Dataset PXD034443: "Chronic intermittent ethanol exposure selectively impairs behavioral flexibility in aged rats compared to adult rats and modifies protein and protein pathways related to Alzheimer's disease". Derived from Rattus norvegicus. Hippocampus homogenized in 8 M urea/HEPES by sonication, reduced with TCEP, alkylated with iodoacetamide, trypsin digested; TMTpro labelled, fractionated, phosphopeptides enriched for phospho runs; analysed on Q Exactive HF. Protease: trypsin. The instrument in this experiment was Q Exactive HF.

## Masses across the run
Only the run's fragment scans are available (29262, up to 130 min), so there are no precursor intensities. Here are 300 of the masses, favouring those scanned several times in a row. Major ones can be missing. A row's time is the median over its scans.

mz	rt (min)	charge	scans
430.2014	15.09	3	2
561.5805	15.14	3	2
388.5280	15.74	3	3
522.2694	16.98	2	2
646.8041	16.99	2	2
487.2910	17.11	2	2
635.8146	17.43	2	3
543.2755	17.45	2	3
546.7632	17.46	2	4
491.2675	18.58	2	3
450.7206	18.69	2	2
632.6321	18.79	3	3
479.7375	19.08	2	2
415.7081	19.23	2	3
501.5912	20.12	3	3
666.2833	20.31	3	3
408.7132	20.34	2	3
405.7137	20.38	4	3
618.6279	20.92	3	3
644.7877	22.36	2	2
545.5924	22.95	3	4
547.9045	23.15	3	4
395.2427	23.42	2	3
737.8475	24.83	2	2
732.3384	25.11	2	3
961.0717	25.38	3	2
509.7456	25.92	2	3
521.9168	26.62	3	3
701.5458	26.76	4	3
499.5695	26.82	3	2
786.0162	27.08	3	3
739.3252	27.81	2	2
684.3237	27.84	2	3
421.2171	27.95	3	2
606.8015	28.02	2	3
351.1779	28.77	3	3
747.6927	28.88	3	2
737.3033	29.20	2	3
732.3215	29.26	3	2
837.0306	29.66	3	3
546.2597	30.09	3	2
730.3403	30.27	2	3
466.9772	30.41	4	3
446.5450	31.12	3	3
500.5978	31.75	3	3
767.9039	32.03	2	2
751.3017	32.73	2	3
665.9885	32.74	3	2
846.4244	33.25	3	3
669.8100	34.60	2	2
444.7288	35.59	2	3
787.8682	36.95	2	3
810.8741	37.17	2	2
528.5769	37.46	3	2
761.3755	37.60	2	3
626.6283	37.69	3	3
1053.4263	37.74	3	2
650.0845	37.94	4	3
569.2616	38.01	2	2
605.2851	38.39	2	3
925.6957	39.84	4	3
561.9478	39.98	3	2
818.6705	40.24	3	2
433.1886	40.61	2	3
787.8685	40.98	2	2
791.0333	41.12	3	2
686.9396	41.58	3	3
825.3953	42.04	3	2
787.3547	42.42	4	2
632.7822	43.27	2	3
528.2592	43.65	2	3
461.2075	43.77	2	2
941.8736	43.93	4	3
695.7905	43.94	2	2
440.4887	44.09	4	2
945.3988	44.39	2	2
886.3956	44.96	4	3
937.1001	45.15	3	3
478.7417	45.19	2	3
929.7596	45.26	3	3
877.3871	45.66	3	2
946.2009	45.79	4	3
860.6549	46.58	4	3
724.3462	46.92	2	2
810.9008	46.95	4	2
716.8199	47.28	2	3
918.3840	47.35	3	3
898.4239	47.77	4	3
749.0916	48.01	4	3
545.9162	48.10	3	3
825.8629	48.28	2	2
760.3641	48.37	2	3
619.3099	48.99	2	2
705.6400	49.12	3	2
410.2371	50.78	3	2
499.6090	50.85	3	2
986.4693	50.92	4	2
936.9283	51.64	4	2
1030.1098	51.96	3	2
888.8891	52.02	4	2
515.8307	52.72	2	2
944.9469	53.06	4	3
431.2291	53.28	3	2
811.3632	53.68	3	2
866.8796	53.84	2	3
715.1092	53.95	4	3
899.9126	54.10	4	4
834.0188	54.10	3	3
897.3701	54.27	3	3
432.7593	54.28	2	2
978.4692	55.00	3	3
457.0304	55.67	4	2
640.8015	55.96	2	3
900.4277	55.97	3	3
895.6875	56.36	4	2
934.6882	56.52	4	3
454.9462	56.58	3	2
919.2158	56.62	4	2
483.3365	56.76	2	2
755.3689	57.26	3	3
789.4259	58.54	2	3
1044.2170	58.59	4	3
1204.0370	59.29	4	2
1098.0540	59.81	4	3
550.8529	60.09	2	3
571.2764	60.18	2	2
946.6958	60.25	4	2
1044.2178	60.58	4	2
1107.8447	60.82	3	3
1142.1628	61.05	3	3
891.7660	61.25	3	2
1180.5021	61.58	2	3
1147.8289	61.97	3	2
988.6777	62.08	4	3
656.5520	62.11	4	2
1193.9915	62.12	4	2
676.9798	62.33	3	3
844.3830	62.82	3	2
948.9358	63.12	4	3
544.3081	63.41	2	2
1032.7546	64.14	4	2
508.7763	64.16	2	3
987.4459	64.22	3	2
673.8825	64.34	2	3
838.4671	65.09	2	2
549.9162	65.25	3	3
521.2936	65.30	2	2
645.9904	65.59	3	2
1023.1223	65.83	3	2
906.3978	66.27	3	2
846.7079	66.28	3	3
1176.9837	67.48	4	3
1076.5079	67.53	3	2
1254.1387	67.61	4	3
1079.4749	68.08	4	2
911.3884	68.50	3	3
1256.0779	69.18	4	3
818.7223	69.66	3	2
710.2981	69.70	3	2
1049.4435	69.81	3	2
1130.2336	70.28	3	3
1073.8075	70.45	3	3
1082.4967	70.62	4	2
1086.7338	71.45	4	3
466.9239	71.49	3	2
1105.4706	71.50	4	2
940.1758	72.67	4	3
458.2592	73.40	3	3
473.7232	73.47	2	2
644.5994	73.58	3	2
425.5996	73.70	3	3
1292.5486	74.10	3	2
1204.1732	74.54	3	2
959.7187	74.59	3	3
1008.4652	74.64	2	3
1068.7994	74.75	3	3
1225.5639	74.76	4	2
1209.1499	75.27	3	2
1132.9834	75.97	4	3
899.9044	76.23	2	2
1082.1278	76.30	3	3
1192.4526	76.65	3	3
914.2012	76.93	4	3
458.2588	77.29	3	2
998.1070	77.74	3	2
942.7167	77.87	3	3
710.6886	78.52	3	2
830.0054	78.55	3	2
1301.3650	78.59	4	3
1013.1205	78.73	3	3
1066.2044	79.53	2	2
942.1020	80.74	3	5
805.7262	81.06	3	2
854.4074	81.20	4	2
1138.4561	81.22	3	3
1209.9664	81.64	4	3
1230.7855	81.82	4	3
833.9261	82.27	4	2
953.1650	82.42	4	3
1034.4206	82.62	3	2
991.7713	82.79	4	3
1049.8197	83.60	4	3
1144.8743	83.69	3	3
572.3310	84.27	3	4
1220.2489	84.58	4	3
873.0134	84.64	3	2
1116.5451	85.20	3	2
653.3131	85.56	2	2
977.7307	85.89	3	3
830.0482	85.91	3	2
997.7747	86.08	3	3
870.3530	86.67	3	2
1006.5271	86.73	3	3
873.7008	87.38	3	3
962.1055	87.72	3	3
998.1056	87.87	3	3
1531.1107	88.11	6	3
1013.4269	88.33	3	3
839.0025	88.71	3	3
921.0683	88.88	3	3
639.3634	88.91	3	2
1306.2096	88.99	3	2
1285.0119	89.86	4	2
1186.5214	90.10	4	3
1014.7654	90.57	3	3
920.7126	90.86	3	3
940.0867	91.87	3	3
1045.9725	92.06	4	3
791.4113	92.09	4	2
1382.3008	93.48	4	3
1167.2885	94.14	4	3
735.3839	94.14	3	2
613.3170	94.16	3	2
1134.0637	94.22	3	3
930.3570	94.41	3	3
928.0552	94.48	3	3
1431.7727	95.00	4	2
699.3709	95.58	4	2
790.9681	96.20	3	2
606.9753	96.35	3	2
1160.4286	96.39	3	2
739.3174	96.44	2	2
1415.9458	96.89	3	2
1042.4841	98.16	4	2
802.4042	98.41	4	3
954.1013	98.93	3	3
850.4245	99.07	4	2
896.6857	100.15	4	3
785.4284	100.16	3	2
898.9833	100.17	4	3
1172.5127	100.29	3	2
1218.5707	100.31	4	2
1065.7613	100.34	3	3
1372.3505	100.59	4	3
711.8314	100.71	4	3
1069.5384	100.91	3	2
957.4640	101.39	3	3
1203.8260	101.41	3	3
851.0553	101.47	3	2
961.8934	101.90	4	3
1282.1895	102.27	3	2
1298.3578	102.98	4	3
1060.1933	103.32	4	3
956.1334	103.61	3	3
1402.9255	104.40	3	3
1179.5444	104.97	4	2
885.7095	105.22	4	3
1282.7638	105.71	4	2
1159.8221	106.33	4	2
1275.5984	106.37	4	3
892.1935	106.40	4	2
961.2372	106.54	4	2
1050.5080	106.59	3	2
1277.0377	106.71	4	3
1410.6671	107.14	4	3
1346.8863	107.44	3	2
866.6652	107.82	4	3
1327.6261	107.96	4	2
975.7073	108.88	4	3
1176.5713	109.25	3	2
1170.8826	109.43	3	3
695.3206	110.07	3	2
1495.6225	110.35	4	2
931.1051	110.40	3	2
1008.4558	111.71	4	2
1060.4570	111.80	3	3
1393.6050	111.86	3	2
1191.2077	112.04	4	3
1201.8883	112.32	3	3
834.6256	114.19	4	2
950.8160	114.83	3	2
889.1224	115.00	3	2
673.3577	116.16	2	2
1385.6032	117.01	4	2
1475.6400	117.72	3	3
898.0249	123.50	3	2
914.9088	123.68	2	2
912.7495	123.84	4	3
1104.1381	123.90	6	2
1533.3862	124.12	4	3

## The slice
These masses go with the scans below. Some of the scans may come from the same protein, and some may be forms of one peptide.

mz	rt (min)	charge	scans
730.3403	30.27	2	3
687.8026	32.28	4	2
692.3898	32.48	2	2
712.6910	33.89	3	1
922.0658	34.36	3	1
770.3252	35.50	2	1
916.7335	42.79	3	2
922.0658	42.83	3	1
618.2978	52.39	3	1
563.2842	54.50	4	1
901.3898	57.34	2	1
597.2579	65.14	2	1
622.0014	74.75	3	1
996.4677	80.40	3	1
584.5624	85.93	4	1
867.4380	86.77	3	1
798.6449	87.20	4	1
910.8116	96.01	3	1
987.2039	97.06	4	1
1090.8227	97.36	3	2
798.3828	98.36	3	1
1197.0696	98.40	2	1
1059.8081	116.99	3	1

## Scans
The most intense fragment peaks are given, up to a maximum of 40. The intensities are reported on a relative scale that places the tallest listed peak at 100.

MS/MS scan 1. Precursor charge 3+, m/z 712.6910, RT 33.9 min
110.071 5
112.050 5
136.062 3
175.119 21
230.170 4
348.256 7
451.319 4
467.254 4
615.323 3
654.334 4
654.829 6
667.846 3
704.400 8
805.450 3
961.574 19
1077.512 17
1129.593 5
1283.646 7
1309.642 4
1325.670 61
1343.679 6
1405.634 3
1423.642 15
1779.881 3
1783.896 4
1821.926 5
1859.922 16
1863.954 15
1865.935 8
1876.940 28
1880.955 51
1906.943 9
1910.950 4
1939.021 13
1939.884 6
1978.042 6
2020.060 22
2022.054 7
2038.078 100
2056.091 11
Peptide call: (tmtpro)-RQDEEDGS(ph)LK(tmtpro)DR (0.90)
Protein: FRY like transcription coactivator (Fryl, D3ZQY4)
Ions assigned:
mz,ion
175.119,y(1)
667.846,y(9)-H3PO4(2+)
704.400,b(3)
961.574,y(6)-H3PO4
1077.512,b(6)
1863.954,b(11)-H3PO4

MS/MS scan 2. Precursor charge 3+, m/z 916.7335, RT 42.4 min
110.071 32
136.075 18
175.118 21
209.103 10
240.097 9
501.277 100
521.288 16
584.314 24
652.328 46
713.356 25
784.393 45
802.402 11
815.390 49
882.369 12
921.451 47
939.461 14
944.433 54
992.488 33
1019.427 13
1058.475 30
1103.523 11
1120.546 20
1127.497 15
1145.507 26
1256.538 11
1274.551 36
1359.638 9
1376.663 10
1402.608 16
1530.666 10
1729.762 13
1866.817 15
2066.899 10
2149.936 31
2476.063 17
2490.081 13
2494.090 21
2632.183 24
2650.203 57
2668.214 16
Peptide call: (tmtpro)-SEMYENSEQQQAHAET(ph)PTQR (0.99)
Protein: Reticulon-3 (Rtn3, Q6RJR6)
Ions assigned:
mz,ion
110.071,H immonium
136.075,Y immonium
175.118,y(1)
209.103,int. AH
501.277,y(4)
521.288,b(2)
584.314,y(5)-H3PO4
652.328,b(3)
713.356,y(6)-H3PO4
784.393,y(7)-H3PO4
815.390,b(4)
882.369,y(7)
921.451,y(8)-H3PO4
944.433,b(5)
992.488,y(9)-H3PO4
1019.427,y(8)
1058.475,b(6)
1120.546,y(10)-H3PO4
1127.497,b(7)-H2O
1145.507,b(7)
1256.538,b(8)-H2O
1274.551,b(8)
1376.663,y(12)-H3PO4
1402.608,b(9)
1530.666,b(10)
1729.762,b(12)
1866.817,b(13)
2066.899,b(15)
2149.936,b(16)-H3PO4

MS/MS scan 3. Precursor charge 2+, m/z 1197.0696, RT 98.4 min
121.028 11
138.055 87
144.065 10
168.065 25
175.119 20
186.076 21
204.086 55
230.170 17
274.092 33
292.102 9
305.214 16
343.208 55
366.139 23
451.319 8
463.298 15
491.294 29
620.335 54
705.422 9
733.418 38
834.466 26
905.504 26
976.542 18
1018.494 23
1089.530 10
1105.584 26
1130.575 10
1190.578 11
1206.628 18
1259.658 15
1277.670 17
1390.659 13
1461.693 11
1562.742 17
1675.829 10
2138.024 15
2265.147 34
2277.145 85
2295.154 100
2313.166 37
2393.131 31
Peptide call: (tmtpro)-WEITAAETAPTSAYSS(ph)PAR (0.80) or (tmtpro)-WEITAAETAPTS(ph)AYSSPAR (0.10) or (tmtpro)-WEITAAETAPTSAYS(ph)SPAR (0.05)
Protein: Heat shock 70 kDa protein 12A (Hspa12a, A0A8I6A691)
Ions assigned, taking the likeliest candidate:
mz,ion
175.119,y(1)
305.214,cleaved tag
343.208,y(3)
463.298,a(1)
491.294,b(1)
620.335,b(2)
705.422,a(3)
733.418,b(3)
834.466,b(4)
905.504,b(5)
976.542,b(6)
1018.494,y(10)-H3PO4
1089.530,y(11)-H3PO4
1105.584,b(7)
1190.578,y(12)-H3PO4
1206.628,b(8)
1259.658,b(9)-H2O
1277.670,b(9)
1390.659,y(14)-H3PO4
1461.693,y(15)-H3PO4
1562.742,y(16)-H3PO4
1675.829,y(17)-H3PO4
2393.131,precursor

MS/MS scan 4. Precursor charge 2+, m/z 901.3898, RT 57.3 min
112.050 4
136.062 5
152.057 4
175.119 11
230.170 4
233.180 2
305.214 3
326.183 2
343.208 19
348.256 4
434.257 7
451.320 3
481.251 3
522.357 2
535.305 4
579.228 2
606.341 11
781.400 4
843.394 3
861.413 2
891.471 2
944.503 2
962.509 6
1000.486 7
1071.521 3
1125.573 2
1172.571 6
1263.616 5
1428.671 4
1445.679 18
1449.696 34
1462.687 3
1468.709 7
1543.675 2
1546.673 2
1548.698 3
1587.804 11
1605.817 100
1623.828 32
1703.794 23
Peptide call: (tmtpro)-ETAPTSAYS(ph)S(ph)PAR (0.98)
Protein: Heat shock 70 kDa protein 12A (Hspa12a, A0A8I6A691)
Ions assigned:
mz,ion
175.119,y(1)
305.214,cleaved tag
326.183,y(3)-NH3
343.208,y(3)
434.257,b(1)
535.305,b(2)
579.228,y(5)-H3PO4
606.341,b(3)
891.471,b(6)
944.503,b(7)-H2O
962.509,b(7)
1125.573,b(8)

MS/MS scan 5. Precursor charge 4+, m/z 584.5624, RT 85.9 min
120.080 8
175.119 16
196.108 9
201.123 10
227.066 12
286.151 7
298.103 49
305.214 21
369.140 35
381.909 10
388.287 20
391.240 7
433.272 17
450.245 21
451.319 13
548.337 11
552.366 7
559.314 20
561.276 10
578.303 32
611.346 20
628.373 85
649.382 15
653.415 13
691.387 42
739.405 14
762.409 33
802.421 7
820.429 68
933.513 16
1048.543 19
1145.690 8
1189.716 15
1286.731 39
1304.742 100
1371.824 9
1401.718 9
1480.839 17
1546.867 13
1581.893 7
Peptide call: (tmtpro)-QGS(ph)PTK(tmtpro)DIELQFQR (0.98)
Protein: TIAM Rac1 associated GEF 2 (Tiam2, D3ZMS5)
Ions assigned:
mz,ion
120.080,F immonium
175.119,y(1)
286.151,y(2)-NH3
305.214,cleaved tag
433.272,b(1)
450.245,y(3)
548.337,int. K(tmtpro)D
559.314,b(3)-H3PO4
561.276,y(4)-NH3
578.303,y(4)
649.382,int. TK(tmtpro)D
691.387,y(5)
802.421,y(6)-H2O
820.429,y(6)
933.513,y(7)
1048.543,y(8)
1189.716,b(6)-H3PO4
1304.742,b(7)-H3PO4
1480.839,y(9)
1546.867,b(9)-H3PO4
1581.893,y(10)

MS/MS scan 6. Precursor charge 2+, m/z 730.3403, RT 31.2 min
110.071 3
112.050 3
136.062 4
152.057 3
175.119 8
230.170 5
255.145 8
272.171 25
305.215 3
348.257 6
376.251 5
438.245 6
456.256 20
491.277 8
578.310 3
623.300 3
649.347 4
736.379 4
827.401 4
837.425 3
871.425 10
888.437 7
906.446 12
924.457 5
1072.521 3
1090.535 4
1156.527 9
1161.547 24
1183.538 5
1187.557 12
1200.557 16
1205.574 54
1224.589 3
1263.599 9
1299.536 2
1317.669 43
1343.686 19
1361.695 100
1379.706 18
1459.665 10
Peptide call: (tmtpro)-ADSASTS(ph)PSPR (0.65) or (tmtpro)-ADSASTSPS(ph)PR (0.30)
Protein: G protein-regulated inducer of neurite outgrowth 1 (Gprin1, A0A8I6AJM0)
Ions assigned, taking the likeliest candidate:
mz,ion
175.119,y(1)
255.145,y(2)-NH3
272.171,y(2)
305.215,cleaved tag
348.257,a(1)
376.251,b(1)
438.245,y(4)-H2O
456.256,y(4)
491.277,b(2)
578.310,b(3)
649.347,b(4)
736.379,b(5)
837.425,b(6)
871.425,y(9)-H3PO4
906.446,b(7)-H3PO4
1090.535,b(9)-H3PO4
1459.665,precursor

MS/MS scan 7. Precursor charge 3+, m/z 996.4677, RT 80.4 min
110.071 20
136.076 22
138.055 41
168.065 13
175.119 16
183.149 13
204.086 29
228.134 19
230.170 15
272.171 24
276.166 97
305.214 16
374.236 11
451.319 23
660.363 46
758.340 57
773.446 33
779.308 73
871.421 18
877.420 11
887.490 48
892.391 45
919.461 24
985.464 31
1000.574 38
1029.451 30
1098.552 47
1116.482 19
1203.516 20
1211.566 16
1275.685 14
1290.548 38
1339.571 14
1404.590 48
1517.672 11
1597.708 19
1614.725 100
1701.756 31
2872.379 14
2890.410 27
Peptide call: (tmtpro)-S(ph)TGQLNLSTSPINSSSHLGC(cam)NGDTR (0.85) or (tmtpro)-ST(ph)GQLNLSTSPINSSSHLGC(cam)NGDTR (0.10)
Protein: FRY like transcription coactivator (Fryl, D3ZQY4)
Ions assigned, taking the likeliest candidate:
mz,ion
110.071,H immonium
175.119,y(1)
228.134,int. LN
276.166,y(2)
305.214,cleaved tag
660.363,b(4)-H3PO4
758.340,b(4)
773.446,b(5)-H3PO4
779.308,y(7)
871.421,b(5)
887.490,b(6)-H3PO4
892.391,y(8)
985.464,b(6)
1000.574,b(7)-H3PO4
1029.451,y(9)
1098.552,b(7)
1116.482,y(10)
1203.516,y(11)
1275.685,b(10)-H3PO4
1290.548,y(12)
1404.590,y(13)
1517.672,y(14)
1597.708,y(15)-NH3
1614.725,y(15)
1701.756,y(16)

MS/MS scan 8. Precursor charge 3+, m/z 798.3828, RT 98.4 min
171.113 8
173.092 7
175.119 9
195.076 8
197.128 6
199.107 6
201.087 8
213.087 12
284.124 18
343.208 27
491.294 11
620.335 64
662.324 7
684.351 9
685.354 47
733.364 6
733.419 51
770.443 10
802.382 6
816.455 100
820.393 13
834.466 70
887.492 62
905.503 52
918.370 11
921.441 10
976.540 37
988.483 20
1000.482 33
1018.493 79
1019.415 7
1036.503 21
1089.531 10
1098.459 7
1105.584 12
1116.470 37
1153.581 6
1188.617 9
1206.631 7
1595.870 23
Peptide call: (tmtpro)-WEITAAETAPTSAYSS(ph)PAR (0.80) or (tmtpro)-WEITAAETAPTSAYS(ph)SPAR (0.20)
Protein: Heat shock 70 kDa protein 12A (Hspa12a, A0A8I6A691)
Ions assigned, taking the likeliest candidate:
mz,ion
171.113,int. PT-CO
173.092,int. TA
175.119,y(1)
199.107,int. PT
201.087,int. AE
343.208,y(3)
491.294,b(1)
620.335,b(2)
662.324,y(6)-H3PO4
733.364,y(7)-H3PO4
733.419,b(3)
816.455,b(4)-H2O
820.393,y(8)-H3PO4
834.466,b(4)
887.492,b(5)-H2O
905.503,b(5)
918.370,y(8)
921.441,y(9)-H3PO4
976.540,b(6)
1018.493,y(10)-H3PO4
1019.415,y(9)
1089.531,y(11)-H3PO4
1098.459,y(10)-H2O
1105.584,b(7)
1116.470,y(10)
1188.617,b(8)-H2O
1206.631,b(8)

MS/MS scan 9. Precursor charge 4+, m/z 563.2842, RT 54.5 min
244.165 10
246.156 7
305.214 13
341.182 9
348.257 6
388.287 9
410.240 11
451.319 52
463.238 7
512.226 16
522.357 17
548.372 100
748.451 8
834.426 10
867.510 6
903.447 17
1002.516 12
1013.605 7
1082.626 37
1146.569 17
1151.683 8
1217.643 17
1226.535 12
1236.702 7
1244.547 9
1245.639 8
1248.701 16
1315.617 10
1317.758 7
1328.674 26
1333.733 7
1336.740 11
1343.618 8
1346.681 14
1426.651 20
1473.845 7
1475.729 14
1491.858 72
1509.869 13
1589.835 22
Peptide call: (tmtpro)-EREDS(ph)VSGVTEEPK(tmtpro) (0.50) or (tmtpro)-EREDSVS(ph)GVTEEPK(tmtpro) (0.45)
Protein: AT hook containing transcription factor 1 (Ahctf1, A0A0G2K160)
Ions assigned, taking the likeliest candidate:
mz,ion
305.214,cleaved tag
451.319,y(1)
548.372,y(2)
834.426,b(4)
903.447,b(5)-H3PO4
1002.516,b(6)-H3PO4
1146.569,b(8)-H3PO4
1226.535,b(8)-H2O
1244.547,b(8)
1245.639,b(9)-H3PO4
1315.617,a(9)
1343.618,b(9)
1346.681,b(10)-H3PO4
1426.651,b(10)-H2O
1475.729,b(11)-H3PO4

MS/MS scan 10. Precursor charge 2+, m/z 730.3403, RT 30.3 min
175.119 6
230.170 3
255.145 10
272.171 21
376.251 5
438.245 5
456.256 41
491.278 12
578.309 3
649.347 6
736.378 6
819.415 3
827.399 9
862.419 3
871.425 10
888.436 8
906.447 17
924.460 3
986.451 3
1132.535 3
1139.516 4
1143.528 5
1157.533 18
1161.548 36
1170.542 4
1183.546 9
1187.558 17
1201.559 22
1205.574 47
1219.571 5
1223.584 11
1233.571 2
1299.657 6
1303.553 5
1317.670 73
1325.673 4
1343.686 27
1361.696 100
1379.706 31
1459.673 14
Peptide call: (tmtpro)-ADSASTS(ph)PSPR (0.80) or (tmtpro)-ADSASTSPS(ph)PR (0.10)
Protein: G protein-regulated inducer of neurite outgrowth 1 (Gprin1, A0A8I6AJM0)
Ions assigned, taking the likeliest candidate:
mz,ion
175.119,y(1)
255.145,y(2)-NH3
272.171,y(2)
376.251,b(1)
438.245,y(4)-H2O
456.256,y(4)
491.278,b(2)
578.309,b(3)
649.347,b(4)
736.378,b(5)
819.415,b(6)-H2O
871.425,y(9)-H3PO4
906.447,b(7)-H3PO4
986.451,y(10)-H3PO4
1459.673,precursor

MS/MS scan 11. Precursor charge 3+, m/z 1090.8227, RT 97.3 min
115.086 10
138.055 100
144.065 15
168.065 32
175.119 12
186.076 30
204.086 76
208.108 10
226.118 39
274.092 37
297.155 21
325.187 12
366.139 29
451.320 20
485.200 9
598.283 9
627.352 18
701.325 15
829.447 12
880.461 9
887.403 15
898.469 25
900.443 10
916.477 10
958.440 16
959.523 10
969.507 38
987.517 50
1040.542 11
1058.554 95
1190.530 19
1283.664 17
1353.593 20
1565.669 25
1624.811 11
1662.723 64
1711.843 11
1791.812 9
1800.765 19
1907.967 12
Peptide call: (tmtpro)-QGHTTSAAPQASS(ph)PPDYTMAWAEYYR (0.85) or (tmtpro)-QGHTTSAAPQAS(ph)SPPDYTMAWAEYYR (0.10)
Protein: Far upstream element binding protein 3 (Fubp3, G3V829)
Ions assigned, taking the likeliest candidate:
mz,ion
175.119,y(1)
226.118,int. PQ
297.155,int. APQ
627.352,b(3)
701.325,y(5)
829.447,b(5)
887.403,y(6)
898.469,b(6)-H2O
916.477,b(6)
958.440,y(7)
959.523,a(7)
969.507,b(7)-H2O
987.517,b(7)
1040.542,b(8)-H2O
1058.554,b(8)
1190.530,y(9)
1283.664,b(10)
1353.593,y(10)
1565.669,y(12)
1662.723,y(13)

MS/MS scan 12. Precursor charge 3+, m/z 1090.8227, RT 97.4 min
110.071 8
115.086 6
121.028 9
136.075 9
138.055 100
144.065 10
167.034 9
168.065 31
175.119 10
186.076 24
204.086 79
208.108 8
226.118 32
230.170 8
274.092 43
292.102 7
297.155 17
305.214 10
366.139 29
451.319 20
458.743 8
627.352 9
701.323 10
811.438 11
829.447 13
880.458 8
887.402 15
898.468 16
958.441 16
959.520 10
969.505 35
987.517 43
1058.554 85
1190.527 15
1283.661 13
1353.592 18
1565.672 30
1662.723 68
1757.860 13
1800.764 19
Same precursor as scan 11 and at about the same time. The peaks in common include that scan's y(1), y(5), y(6), y(7), y(9), y(10), y(12) and y(13).
Peptide call: (tmtpro)-QGHTTSAAPQASS(ph)PPDYTMAWAEYYR (0.85) or (tmtpro)-QGHTTSAAPQAS(ph)SPPDYTMAWAEYYR (0.10)
Protein: Far upstream element binding protein 3 (Fubp3, G3V829)
Ions assigned, taking the likeliest candidate:
mz,ion
110.071,H immonium
136.075,Y immonium
175.119,y(1)
226.118,int. PQ
297.155,int. APQ
305.214,cleaved tag
458.743,b(6)(2+)
627.352,b(3)
701.323,y(5)
811.438,b(5)-H2O
829.447,b(5)
887.402,y(6)
898.468,b(6)-H2O
958.441,y(7)
959.520,a(7)
969.505,b(7)-H2O
987.517,b(7)
1058.554,b(8)
1190.527,y(9)
1283.661,b(10)
1353.592,y(10)
1565.672,y(12)
1662.723,y(13)

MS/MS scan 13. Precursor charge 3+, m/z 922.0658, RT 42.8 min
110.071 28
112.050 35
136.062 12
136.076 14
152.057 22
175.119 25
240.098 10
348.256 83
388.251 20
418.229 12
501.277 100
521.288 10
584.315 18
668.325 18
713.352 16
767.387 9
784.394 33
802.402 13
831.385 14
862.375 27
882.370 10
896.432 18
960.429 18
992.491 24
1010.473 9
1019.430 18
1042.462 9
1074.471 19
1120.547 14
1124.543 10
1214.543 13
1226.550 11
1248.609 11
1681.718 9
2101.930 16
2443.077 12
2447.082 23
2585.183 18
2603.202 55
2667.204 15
Against scan 2, the neutral mass is about 16.00 Da heavier. Recurring here: scan 2's b(2), y(1), y(4), y(7) and y(8). Moved by the same mass: that scan's b(3) to 668.325, b(4) to 831.385, b(5) to 960.429, b(6) to 1074.471.
Peptide call: (tmtpro)-SEM(ox)YENSEQQQAHAET(ph)PTQR (0.99)
Protein: Reticulon-3 (Rtn3, Q6RJR6)
Ions assigned:
mz,ion
110.071,H immonium
136.076,Y immonium
175.119,y(1)
501.277,y(4)
521.288,b(2)
584.315,y(5)-H3PO4
668.325,b(3)
713.352,y(6)-H3PO4
767.387,b(4)-CH4SO
784.394,y(7)-H3PO4
831.385,b(4)
882.370,y(7)
896.432,b(5)-CH4SO
960.429,b(5)
992.491,y(9)-H3PO4
1010.473,b(6)-CH4SO
1019.430,y(8)
1074.471,b(6)
1120.547,y(10)-H3PO4
1226.550,b(8)-CH4SO
1248.609,y(11)-H3PO4

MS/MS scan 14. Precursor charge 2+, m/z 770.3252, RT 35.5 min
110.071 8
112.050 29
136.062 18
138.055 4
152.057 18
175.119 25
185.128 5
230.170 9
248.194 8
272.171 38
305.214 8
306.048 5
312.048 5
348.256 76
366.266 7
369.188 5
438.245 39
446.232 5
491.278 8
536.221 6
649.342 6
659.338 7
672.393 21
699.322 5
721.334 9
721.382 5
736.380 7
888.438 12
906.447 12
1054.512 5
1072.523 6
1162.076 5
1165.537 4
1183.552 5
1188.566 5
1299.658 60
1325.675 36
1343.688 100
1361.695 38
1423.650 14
Peptide call: (tmtpro)-ADSASTS(ph)PS(ph)PR (0.95)
Protein: G protein-regulated inducer of neurite outgrowth 1 (Gprin1, A0A8I6AJM0)
Ions assigned:
mz,ion
175.119,y(1)
272.171,y(2)
305.214,cleaved tag
348.256,a(1)
438.245,y(4)-H3PO4
491.278,b(2)
536.221,y(4)
649.342,b(4)
721.334,precursor-H3PO4(2+)
736.380,b(5)
906.447,b(7)-H3PO4

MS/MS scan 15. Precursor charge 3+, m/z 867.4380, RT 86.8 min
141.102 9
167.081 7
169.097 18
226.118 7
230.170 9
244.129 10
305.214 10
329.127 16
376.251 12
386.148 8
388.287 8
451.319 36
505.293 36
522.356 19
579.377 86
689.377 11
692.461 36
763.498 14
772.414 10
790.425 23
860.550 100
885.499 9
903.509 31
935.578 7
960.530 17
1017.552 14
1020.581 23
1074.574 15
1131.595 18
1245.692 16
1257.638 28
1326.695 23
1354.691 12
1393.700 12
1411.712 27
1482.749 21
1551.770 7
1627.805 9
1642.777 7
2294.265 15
Peptide call: (tmtpro)-AEPSTLGGGGGS(ph)PGAC(cam)PALGAK(tmtpro) (0.99)
Protein: Reticulon-3 (Rtn3, Q6RJR6)
Ions assigned:
mz,ion
141.102,int. PA-CO
169.097,int. PA
226.118,int. PGA
305.214,cleaved tag
329.127,int. AC(cam)P
376.251,b(1)
386.148,int. PGAC(cam)
451.319,y(1)
505.293,b(2)
522.356,y(2)
579.377,y(3)
689.377,b(4)
692.461,y(4)
763.498,y(5)
772.414,b(5)-H2O
790.425,b(5)
860.550,y(6)
885.499,b(6)-H2O
903.509,b(6)
960.530,b(7)
1017.552,b(8)
1020.581,y(7)
1074.574,b(9)
1131.595,b(10)
1245.692,y(10)
1257.638,b(12)-H3PO4
1354.691,b(13)-H3PO4
1411.712,b(14)-H3PO4
1482.749,b(15)-H3PO4
1642.777,b(16)-H3PO4

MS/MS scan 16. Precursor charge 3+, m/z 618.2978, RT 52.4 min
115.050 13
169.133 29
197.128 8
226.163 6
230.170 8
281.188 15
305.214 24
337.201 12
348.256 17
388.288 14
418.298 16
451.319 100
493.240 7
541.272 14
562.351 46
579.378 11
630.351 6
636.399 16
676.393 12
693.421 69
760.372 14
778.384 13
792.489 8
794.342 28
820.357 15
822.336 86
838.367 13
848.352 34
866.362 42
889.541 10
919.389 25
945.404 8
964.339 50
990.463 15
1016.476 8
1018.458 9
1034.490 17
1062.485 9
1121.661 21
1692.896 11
Peptide call: no peptide assigned

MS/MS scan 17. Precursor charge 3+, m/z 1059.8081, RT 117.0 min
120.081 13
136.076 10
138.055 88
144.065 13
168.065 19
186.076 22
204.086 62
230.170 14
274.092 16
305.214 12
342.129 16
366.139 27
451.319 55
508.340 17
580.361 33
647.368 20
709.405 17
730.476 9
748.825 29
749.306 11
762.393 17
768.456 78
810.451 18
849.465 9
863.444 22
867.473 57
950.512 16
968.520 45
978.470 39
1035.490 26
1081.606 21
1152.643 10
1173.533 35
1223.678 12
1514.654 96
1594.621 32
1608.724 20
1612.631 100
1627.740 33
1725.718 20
Peptide call: (tmtpro)-NVEDTDGS(ph)S(ph)PEDLMAALTGTEEK(tmtpro) (0.99)
Protein: Reticulon-3 (Rtn3, Q6RJR6)
Ions assigned:
mz,ion
305.214,cleaved tag
342.129,int. PED
451.319,y(1)
580.361,y(2)
647.368,b(3)
709.405,y(3)
762.393,b(4)
810.451,y(4)
849.465,y(5)-H2O
863.444,b(5)
867.473,y(5)
950.512,y(6)-H2O
968.520,y(6)
978.470,b(6)
1035.490,b(7)
1081.606,y(7)
1152.643,y(8)
1223.678,y(9)
1612.631,b(12)-H3PO4
1725.718,b(13)-H3PO4

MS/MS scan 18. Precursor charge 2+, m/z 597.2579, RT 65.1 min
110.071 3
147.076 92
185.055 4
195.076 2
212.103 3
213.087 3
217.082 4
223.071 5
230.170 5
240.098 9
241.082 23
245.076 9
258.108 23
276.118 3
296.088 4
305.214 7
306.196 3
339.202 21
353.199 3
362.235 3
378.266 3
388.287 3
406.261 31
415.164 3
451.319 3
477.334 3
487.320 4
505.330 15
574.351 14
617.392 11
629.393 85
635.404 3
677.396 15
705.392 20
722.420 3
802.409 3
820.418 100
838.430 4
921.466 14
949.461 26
Peptide call: (tmtpro)-TVS(ph)MDEQ (0.95)
Protein: RING finger and CHY zinc finger domain-containing protein 1 (Rchy1, A6KKB6)
Ions assigned:
mz,ion
147.076,y(1)
217.082,int. DE-CO
245.076,int. DE
258.108,y(2)-H2O
276.118,y(2)
305.214,cleaved tag
378.266,a(1)
406.261,b(1)
477.334,a(2)
487.320,b(2)-H2O
505.330,b(2)
574.351,b(3)-H3PO4
705.392,b(4)-H3PO4
820.418,b(5)-H3PO4
949.461,b(6)-H3PO4

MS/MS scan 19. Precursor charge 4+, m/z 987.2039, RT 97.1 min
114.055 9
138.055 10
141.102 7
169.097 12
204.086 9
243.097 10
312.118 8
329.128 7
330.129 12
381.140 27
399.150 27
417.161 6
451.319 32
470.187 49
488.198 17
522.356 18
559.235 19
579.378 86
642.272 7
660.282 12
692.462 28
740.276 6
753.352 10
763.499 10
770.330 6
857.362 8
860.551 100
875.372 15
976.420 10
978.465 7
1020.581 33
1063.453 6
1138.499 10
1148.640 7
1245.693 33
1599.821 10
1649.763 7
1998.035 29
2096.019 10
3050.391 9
Relative to scan 15, this peptide measures about 1345.49 Da heavier. Recurring here: that scan's y(1), y(2), y(3), y(4), y(5), y(6), y(7) and y(10).
Peptide call: (ac)-AESSAATQSPSVSSSSSGAEPSTLGGGGGS(ph)PGAC(cam)PALGAK(tmtpro) (0.55) or (ac)-AESSAATQSPSVSSSSSGAEPS(ph)TLGGGGGSPGAC(cam)PALGAK(tmtpro) (0.10)
Protein: Reticulon-3 (Rtn3, Q6RJR6), if the peptide is right
Ions assigned, taking the likeliest candidate:
mz,ion
114.055,b(1)
141.102,int. PA-CO
169.097,int. PA
243.097,b(2)
312.118,b(3)-H2O
329.128,int. AC(cam)P
330.129,b(3)
399.150,b(4)-H2O
417.161,b(4)
451.319,y(1)
470.187,b(5)-H2O
488.198,b(5)
522.356,y(2)
559.235,b(6)
579.378,y(3)
642.272,b(7)-H2O
660.282,b(7)
692.462,y(4)
763.499,y(5)
770.330,b(8)-H2O
857.362,b(9)-H2O
860.551,y(6)
875.372,b(9)
1020.581,y(7)
1148.640,y(9)
1245.693,y(10)
1599.821,y(16)-H3PO4
1998.035,y(20)-H3PO4
2096.019,y(20)

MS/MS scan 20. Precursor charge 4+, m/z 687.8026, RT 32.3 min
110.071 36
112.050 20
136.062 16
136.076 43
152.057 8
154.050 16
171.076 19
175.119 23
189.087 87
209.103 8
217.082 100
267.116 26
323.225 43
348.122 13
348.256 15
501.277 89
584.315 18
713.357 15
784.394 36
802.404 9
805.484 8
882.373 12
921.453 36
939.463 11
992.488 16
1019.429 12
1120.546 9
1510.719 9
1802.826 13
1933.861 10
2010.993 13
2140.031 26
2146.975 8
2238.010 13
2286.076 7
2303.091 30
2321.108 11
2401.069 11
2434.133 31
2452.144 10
The same neutral mass as scan 2, at another charge, but 10 min earlier. Recurring here: that scan's y(1), y(4), y(7) and y(8).
Peptide call: (tmtpro)-SEMYENSEQQQAHAET(ph)PTQR (0.90)
Protein: Reticulon-3 (Rtn3, Q6RJR6)
Ions assigned:
mz,ion
110.071,H immonium
136.076,Y immonium
175.119,y(1)
501.277,y(4)
584.315,y(5)-H3PO4
713.357,y(6)-H3PO4
784.394,y(7)-H3PO4
882.373,y(7)
921.453,y(8)-H3PO4
992.488,y(9)-H3PO4
1019.429,y(8)
1120.546,y(10)-H3PO4

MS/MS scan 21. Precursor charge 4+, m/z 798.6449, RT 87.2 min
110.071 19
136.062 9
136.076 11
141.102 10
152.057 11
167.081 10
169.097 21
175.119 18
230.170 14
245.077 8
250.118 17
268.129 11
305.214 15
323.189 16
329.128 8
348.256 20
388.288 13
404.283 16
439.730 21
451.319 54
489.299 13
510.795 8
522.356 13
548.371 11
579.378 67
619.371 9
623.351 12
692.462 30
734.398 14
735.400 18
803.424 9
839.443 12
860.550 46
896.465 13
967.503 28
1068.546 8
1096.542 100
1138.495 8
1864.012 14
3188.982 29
Against scan 15, this peptide measures about 591.26 Da heavier. Recurring here: that scan's y(1), y(2), y(3), y(4) and y(6). Shifted by that mass: that scan's b(1) to 967.503 (b(8) here), b(2) to 1096.542 (b(9) here).
Peptide call: (tmtpro)-VSSSSSGAEPSTLGGGGGS(ph)PGAC(cam)PALGAK(tmtpro) (0.60) or (tmtpro)-VSSSSSGAEPS(ph)TLGGGGGSPGAC(cam)PALGAK(tmtpro) (0.15) or (tmtpro)-VSSSSSGAEPST(ph)LGGGGGSPGAC(cam)PALGAK(tmtpro) (0.10)
Protein: Reticulon-3 (Rtn3, Q6RJR6)
Ions assigned, taking the likeliest candidate:
mz,ion
141.102,int. PA-CO
169.097,int. PA
305.214,cleaved tag
329.128,int. AC(cam)P
404.283,b(1)
451.319,y(1)
510.795,y(7)(2+)
522.356,y(2)
579.378,y(3)
623.351,y(10)(2+)
692.462,y(4)
734.398,b(5)-H2O
839.443,b(6)
860.550,y(6)
896.465,b(7)
967.503,b(8)
1068.546,a(9)
1096.542,b(9)

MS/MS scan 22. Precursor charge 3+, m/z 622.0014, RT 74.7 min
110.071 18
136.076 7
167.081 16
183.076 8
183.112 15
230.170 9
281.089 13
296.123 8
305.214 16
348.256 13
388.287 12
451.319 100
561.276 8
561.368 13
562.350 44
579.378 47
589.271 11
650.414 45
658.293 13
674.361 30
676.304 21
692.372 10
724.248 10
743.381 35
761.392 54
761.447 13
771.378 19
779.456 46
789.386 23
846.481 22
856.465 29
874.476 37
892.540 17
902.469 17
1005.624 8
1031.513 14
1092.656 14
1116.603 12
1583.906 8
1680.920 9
Peptide call: (tmtpro)-LESPTRSLSMDAPR (0.60)
Protein: Gamma-sarcoglycan (Sgcg, Q5XID6), if the peptide is right
Ions assigned:
mz,ion
305.214,cleaved tag
589.271,y(5)
658.293,y(6)-H2O
676.304,y(6)
761.392,b(11)(2+)
771.378,y(7)-H2O
789.386,y(7)

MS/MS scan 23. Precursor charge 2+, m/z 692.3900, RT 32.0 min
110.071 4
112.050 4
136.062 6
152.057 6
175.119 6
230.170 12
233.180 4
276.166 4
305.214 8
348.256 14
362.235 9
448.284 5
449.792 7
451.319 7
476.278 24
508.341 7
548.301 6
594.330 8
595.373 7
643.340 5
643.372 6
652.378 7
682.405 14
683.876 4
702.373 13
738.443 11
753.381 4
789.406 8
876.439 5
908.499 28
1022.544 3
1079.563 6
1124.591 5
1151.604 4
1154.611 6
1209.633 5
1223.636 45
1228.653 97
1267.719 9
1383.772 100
Peptide call: (tmtpro)-GNPESSGK(tmtpro) (0.99)
Protein: G protein-regulated inducer of neurite outgrowth 1 (Gprin1, A0A8I6AJM0)
Ions assigned:
mz,ion
305.214,cleaved tag
362.235,b(1)
448.284,a(2)
451.319,y(1)
476.278,b(2)
508.341,y(2)
595.373,y(3)
682.405,y(4)
683.876,precursor-NH3(2+)
702.373,b(4)
789.406,b(5)
876.439,b(6)
908.499,y(6)
1022.544,y(7)
1383.772,precursor

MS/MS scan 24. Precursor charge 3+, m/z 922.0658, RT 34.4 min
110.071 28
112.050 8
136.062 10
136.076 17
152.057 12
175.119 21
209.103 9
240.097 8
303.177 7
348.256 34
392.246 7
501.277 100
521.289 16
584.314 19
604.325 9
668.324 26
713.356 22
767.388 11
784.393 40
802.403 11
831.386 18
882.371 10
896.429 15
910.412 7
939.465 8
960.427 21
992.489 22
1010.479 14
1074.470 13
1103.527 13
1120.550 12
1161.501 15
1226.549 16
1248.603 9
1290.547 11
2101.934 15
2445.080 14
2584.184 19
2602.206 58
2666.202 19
The same precursor as scan 13, but 8 min earlier. Recurring here: that scan's b(2), b(3), b(4), b(5), b(6), y(1), y(4) and y(7).
Peptide call: (tmtpro)-SEM(ox)YENSEQQQAHAET(ph)PTQR (0.99)
Protein: Reticulon-3 (Rtn3, Q6RJR6)
Ions assigned:
mz,ion
110.071,H immonium
136.076,Y immonium
175.119,y(1)
209.103,int. AH
303.177,y(2)
392.246,b(1)
501.277,y(4)
521.289,b(2)
584.314,y(5)-H3PO4
604.325,b(3)-CH4SO
668.324,b(3)
713.356,y(6)-H3PO4
767.388,b(4)-CH4SO
784.393,y(7)-H3PO4
831.386,b(4)
882.371,y(7)
896.429,b(5)-CH4SO
960.427,b(5)
992.489,y(9)-H3PO4
1010.479,b(6)-CH4SO
1074.470,b(6)
1120.550,y(10)-H3PO4
1161.501,b(7)
1226.549,b(8)-CH4SO
1248.603,y(11)-H3PO4
1290.547,b(8)

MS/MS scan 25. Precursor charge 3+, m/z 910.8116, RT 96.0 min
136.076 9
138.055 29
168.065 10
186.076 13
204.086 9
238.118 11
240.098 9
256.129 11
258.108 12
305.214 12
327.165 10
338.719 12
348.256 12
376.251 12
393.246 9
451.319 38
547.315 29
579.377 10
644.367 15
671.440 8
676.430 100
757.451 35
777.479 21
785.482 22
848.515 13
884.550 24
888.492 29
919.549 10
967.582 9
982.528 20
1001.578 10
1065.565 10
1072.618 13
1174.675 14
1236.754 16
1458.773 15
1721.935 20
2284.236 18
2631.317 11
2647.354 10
Peptide call: (tmtpro)-ALS(ph)LNVTSEQEPSAAATPQK(tmtpro) (0.99)
Protein: AT hook containing transcription factor 1 (Ahctf1, A0A0G2K160)
Ions assigned:
mz,ion
238.118,int. PSA-H2O
240.098,int. EQ-H2O
256.129,int. PSA
258.108,int. EQ
305.214,cleaved tag
327.165,int. TPQ
338.719,y(3)(2+)
348.256,a(1)
376.251,b(1)
451.319,y(1)
579.377,y(2)
671.440,b(4)-H3PO4
676.430,y(3)
777.479,y(4)
785.482,b(5)-H3PO4
848.515,y(5)
884.550,b(6)-H3PO4
919.549,y(6)
982.528,b(6)
1065.565,b(7)-H2O
1174.675,y(9)
1458.773,b(11)-H3PO4

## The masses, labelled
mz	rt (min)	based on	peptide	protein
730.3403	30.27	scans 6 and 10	(tmtpro)-ADSASTS(ph)PSPR (site uncertain)	Gprin1
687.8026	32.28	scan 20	(tmtpro)-SEMYENSEQQQAHAET(ph)PTQR	Rtn3
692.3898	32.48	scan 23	(tmtpro)-GNPESSGK(tmtpro)	Gprin1
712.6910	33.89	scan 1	(tmtpro)-RQDEEDGS(ph)LK(tmtpro)DR	Fryl
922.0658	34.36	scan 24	(tmtpro)-SEM(ox)YENSEQQQAHAET(ph)PTQR	Rtn3
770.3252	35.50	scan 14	(tmtpro)-ADSASTS(ph)PS(ph)PR	Gprin1
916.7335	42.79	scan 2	(tmtpro)-SEMYENSEQQQAHAET(ph)PTQR	Rtn3
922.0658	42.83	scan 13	(tmtpro)-SEM(ox)YENSEQQQAHAET(ph)PTQR	Rtn3
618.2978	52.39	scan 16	unlabelled	-
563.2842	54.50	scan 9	(tmtpro)-EREDS(ph)VSGVTEEPK(tmtpro) (site uncertain)	Ahctf1
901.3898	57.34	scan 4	(tmtpro)-ETAPTSAYS(ph)S(ph)PAR	Hspa12a
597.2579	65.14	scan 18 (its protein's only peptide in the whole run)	(tmtpro)-TVS(ph)MDEQ	Rchy1 (rests on one peptide)
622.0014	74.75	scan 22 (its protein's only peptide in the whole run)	(tmtpro)-LESPTRSLSMDAPR (uncertain)	Sgcg, if the peptide is right (rests on one peptide)
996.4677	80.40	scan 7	(tmtpro)-S(ph)TGQLNLSTSPINSSSHLGC(cam)NGDTR (site uncertain)	Fryl
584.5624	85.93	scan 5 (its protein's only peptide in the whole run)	(tmtpro)-QGS(ph)PTK(tmtpro)DIELQFQR	Tiam2 (rests on one peptide)
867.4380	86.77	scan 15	(tmtpro)-AEPSTLGGGGGS(ph)PGAC(cam)PALGAK(tmtpro)	Rtn3
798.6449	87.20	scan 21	(tmtpro)-VSSSSSGAEPSTLGGGGGS(ph)PGAC(cam)PALGAK(tmtpro) (site uncertain)	Rtn3
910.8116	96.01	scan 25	(tmtpro)-ALS(ph)LNVTSEQEPSAAATPQK(tmtpro)	Ahctf1
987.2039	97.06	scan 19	(ac)-AESSAATQSPSVSSSSSGAEPSTLGGGGGS(ph)PGAC(cam)PALGAK(tmtpro) (uncertain)	Rtn3, if the peptide is right
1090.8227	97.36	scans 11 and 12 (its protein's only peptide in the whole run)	(tmtpro)-QGHTTSAAPQASS(ph)PPDYTMAWAEYYR (site uncertain)	Fubp3 (rests on one peptide)
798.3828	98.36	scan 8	(tmtpro)-WEITAAETAPTSAYSS(ph)PAR (site uncertain)	Hspa12a
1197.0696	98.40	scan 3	(tmtpro)-WEITAAETAPTSAYSS(ph)PAR (site uncertain)	Hspa12a
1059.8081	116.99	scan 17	(tmtpro)-NVEDTDGS(ph)S(ph)PEDLMAALTGTEEK(tmtpro)	Rtn3

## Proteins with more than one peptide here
- Scans 1 and 7: 2 peptides of FRY like transcription coactivator (Fryl, D3ZQY4). These scans cover residues 1442-1453 and 2026-2050 of its 3118 residues.
- Scans 2, 13, 15, 17, 20, 21 and 24: 4 peptides of Reticulon-3 (Rtn3, Q6RJR6). These scans cover residues 13-41, 488-507 and 568-590 of its 940 residues. Scan 19 may belong here too.
- Scans 3, 4 and 8: 2 peptides of Heat shock 70 kDa protein 12A (Hspa12a, A0A8I6A691). These scans cover residues 25-43 of its 691 residues.
- Scans 6, 10, 14 and 23: 2 peptides of G protein-regulated inducer of neurite outgrowth 1 (Gprin1, A0A8I6AJM0). These scans cover residues 405-412 and 598-608 of its 914 residues.
- Scans 9 and 25: 2 peptides of AT hook containing transcription factor 1 (Ahctf1, A0A0G2K160). These scans cover residues 1814-1833 and 1995-2008 of its 2312 residues.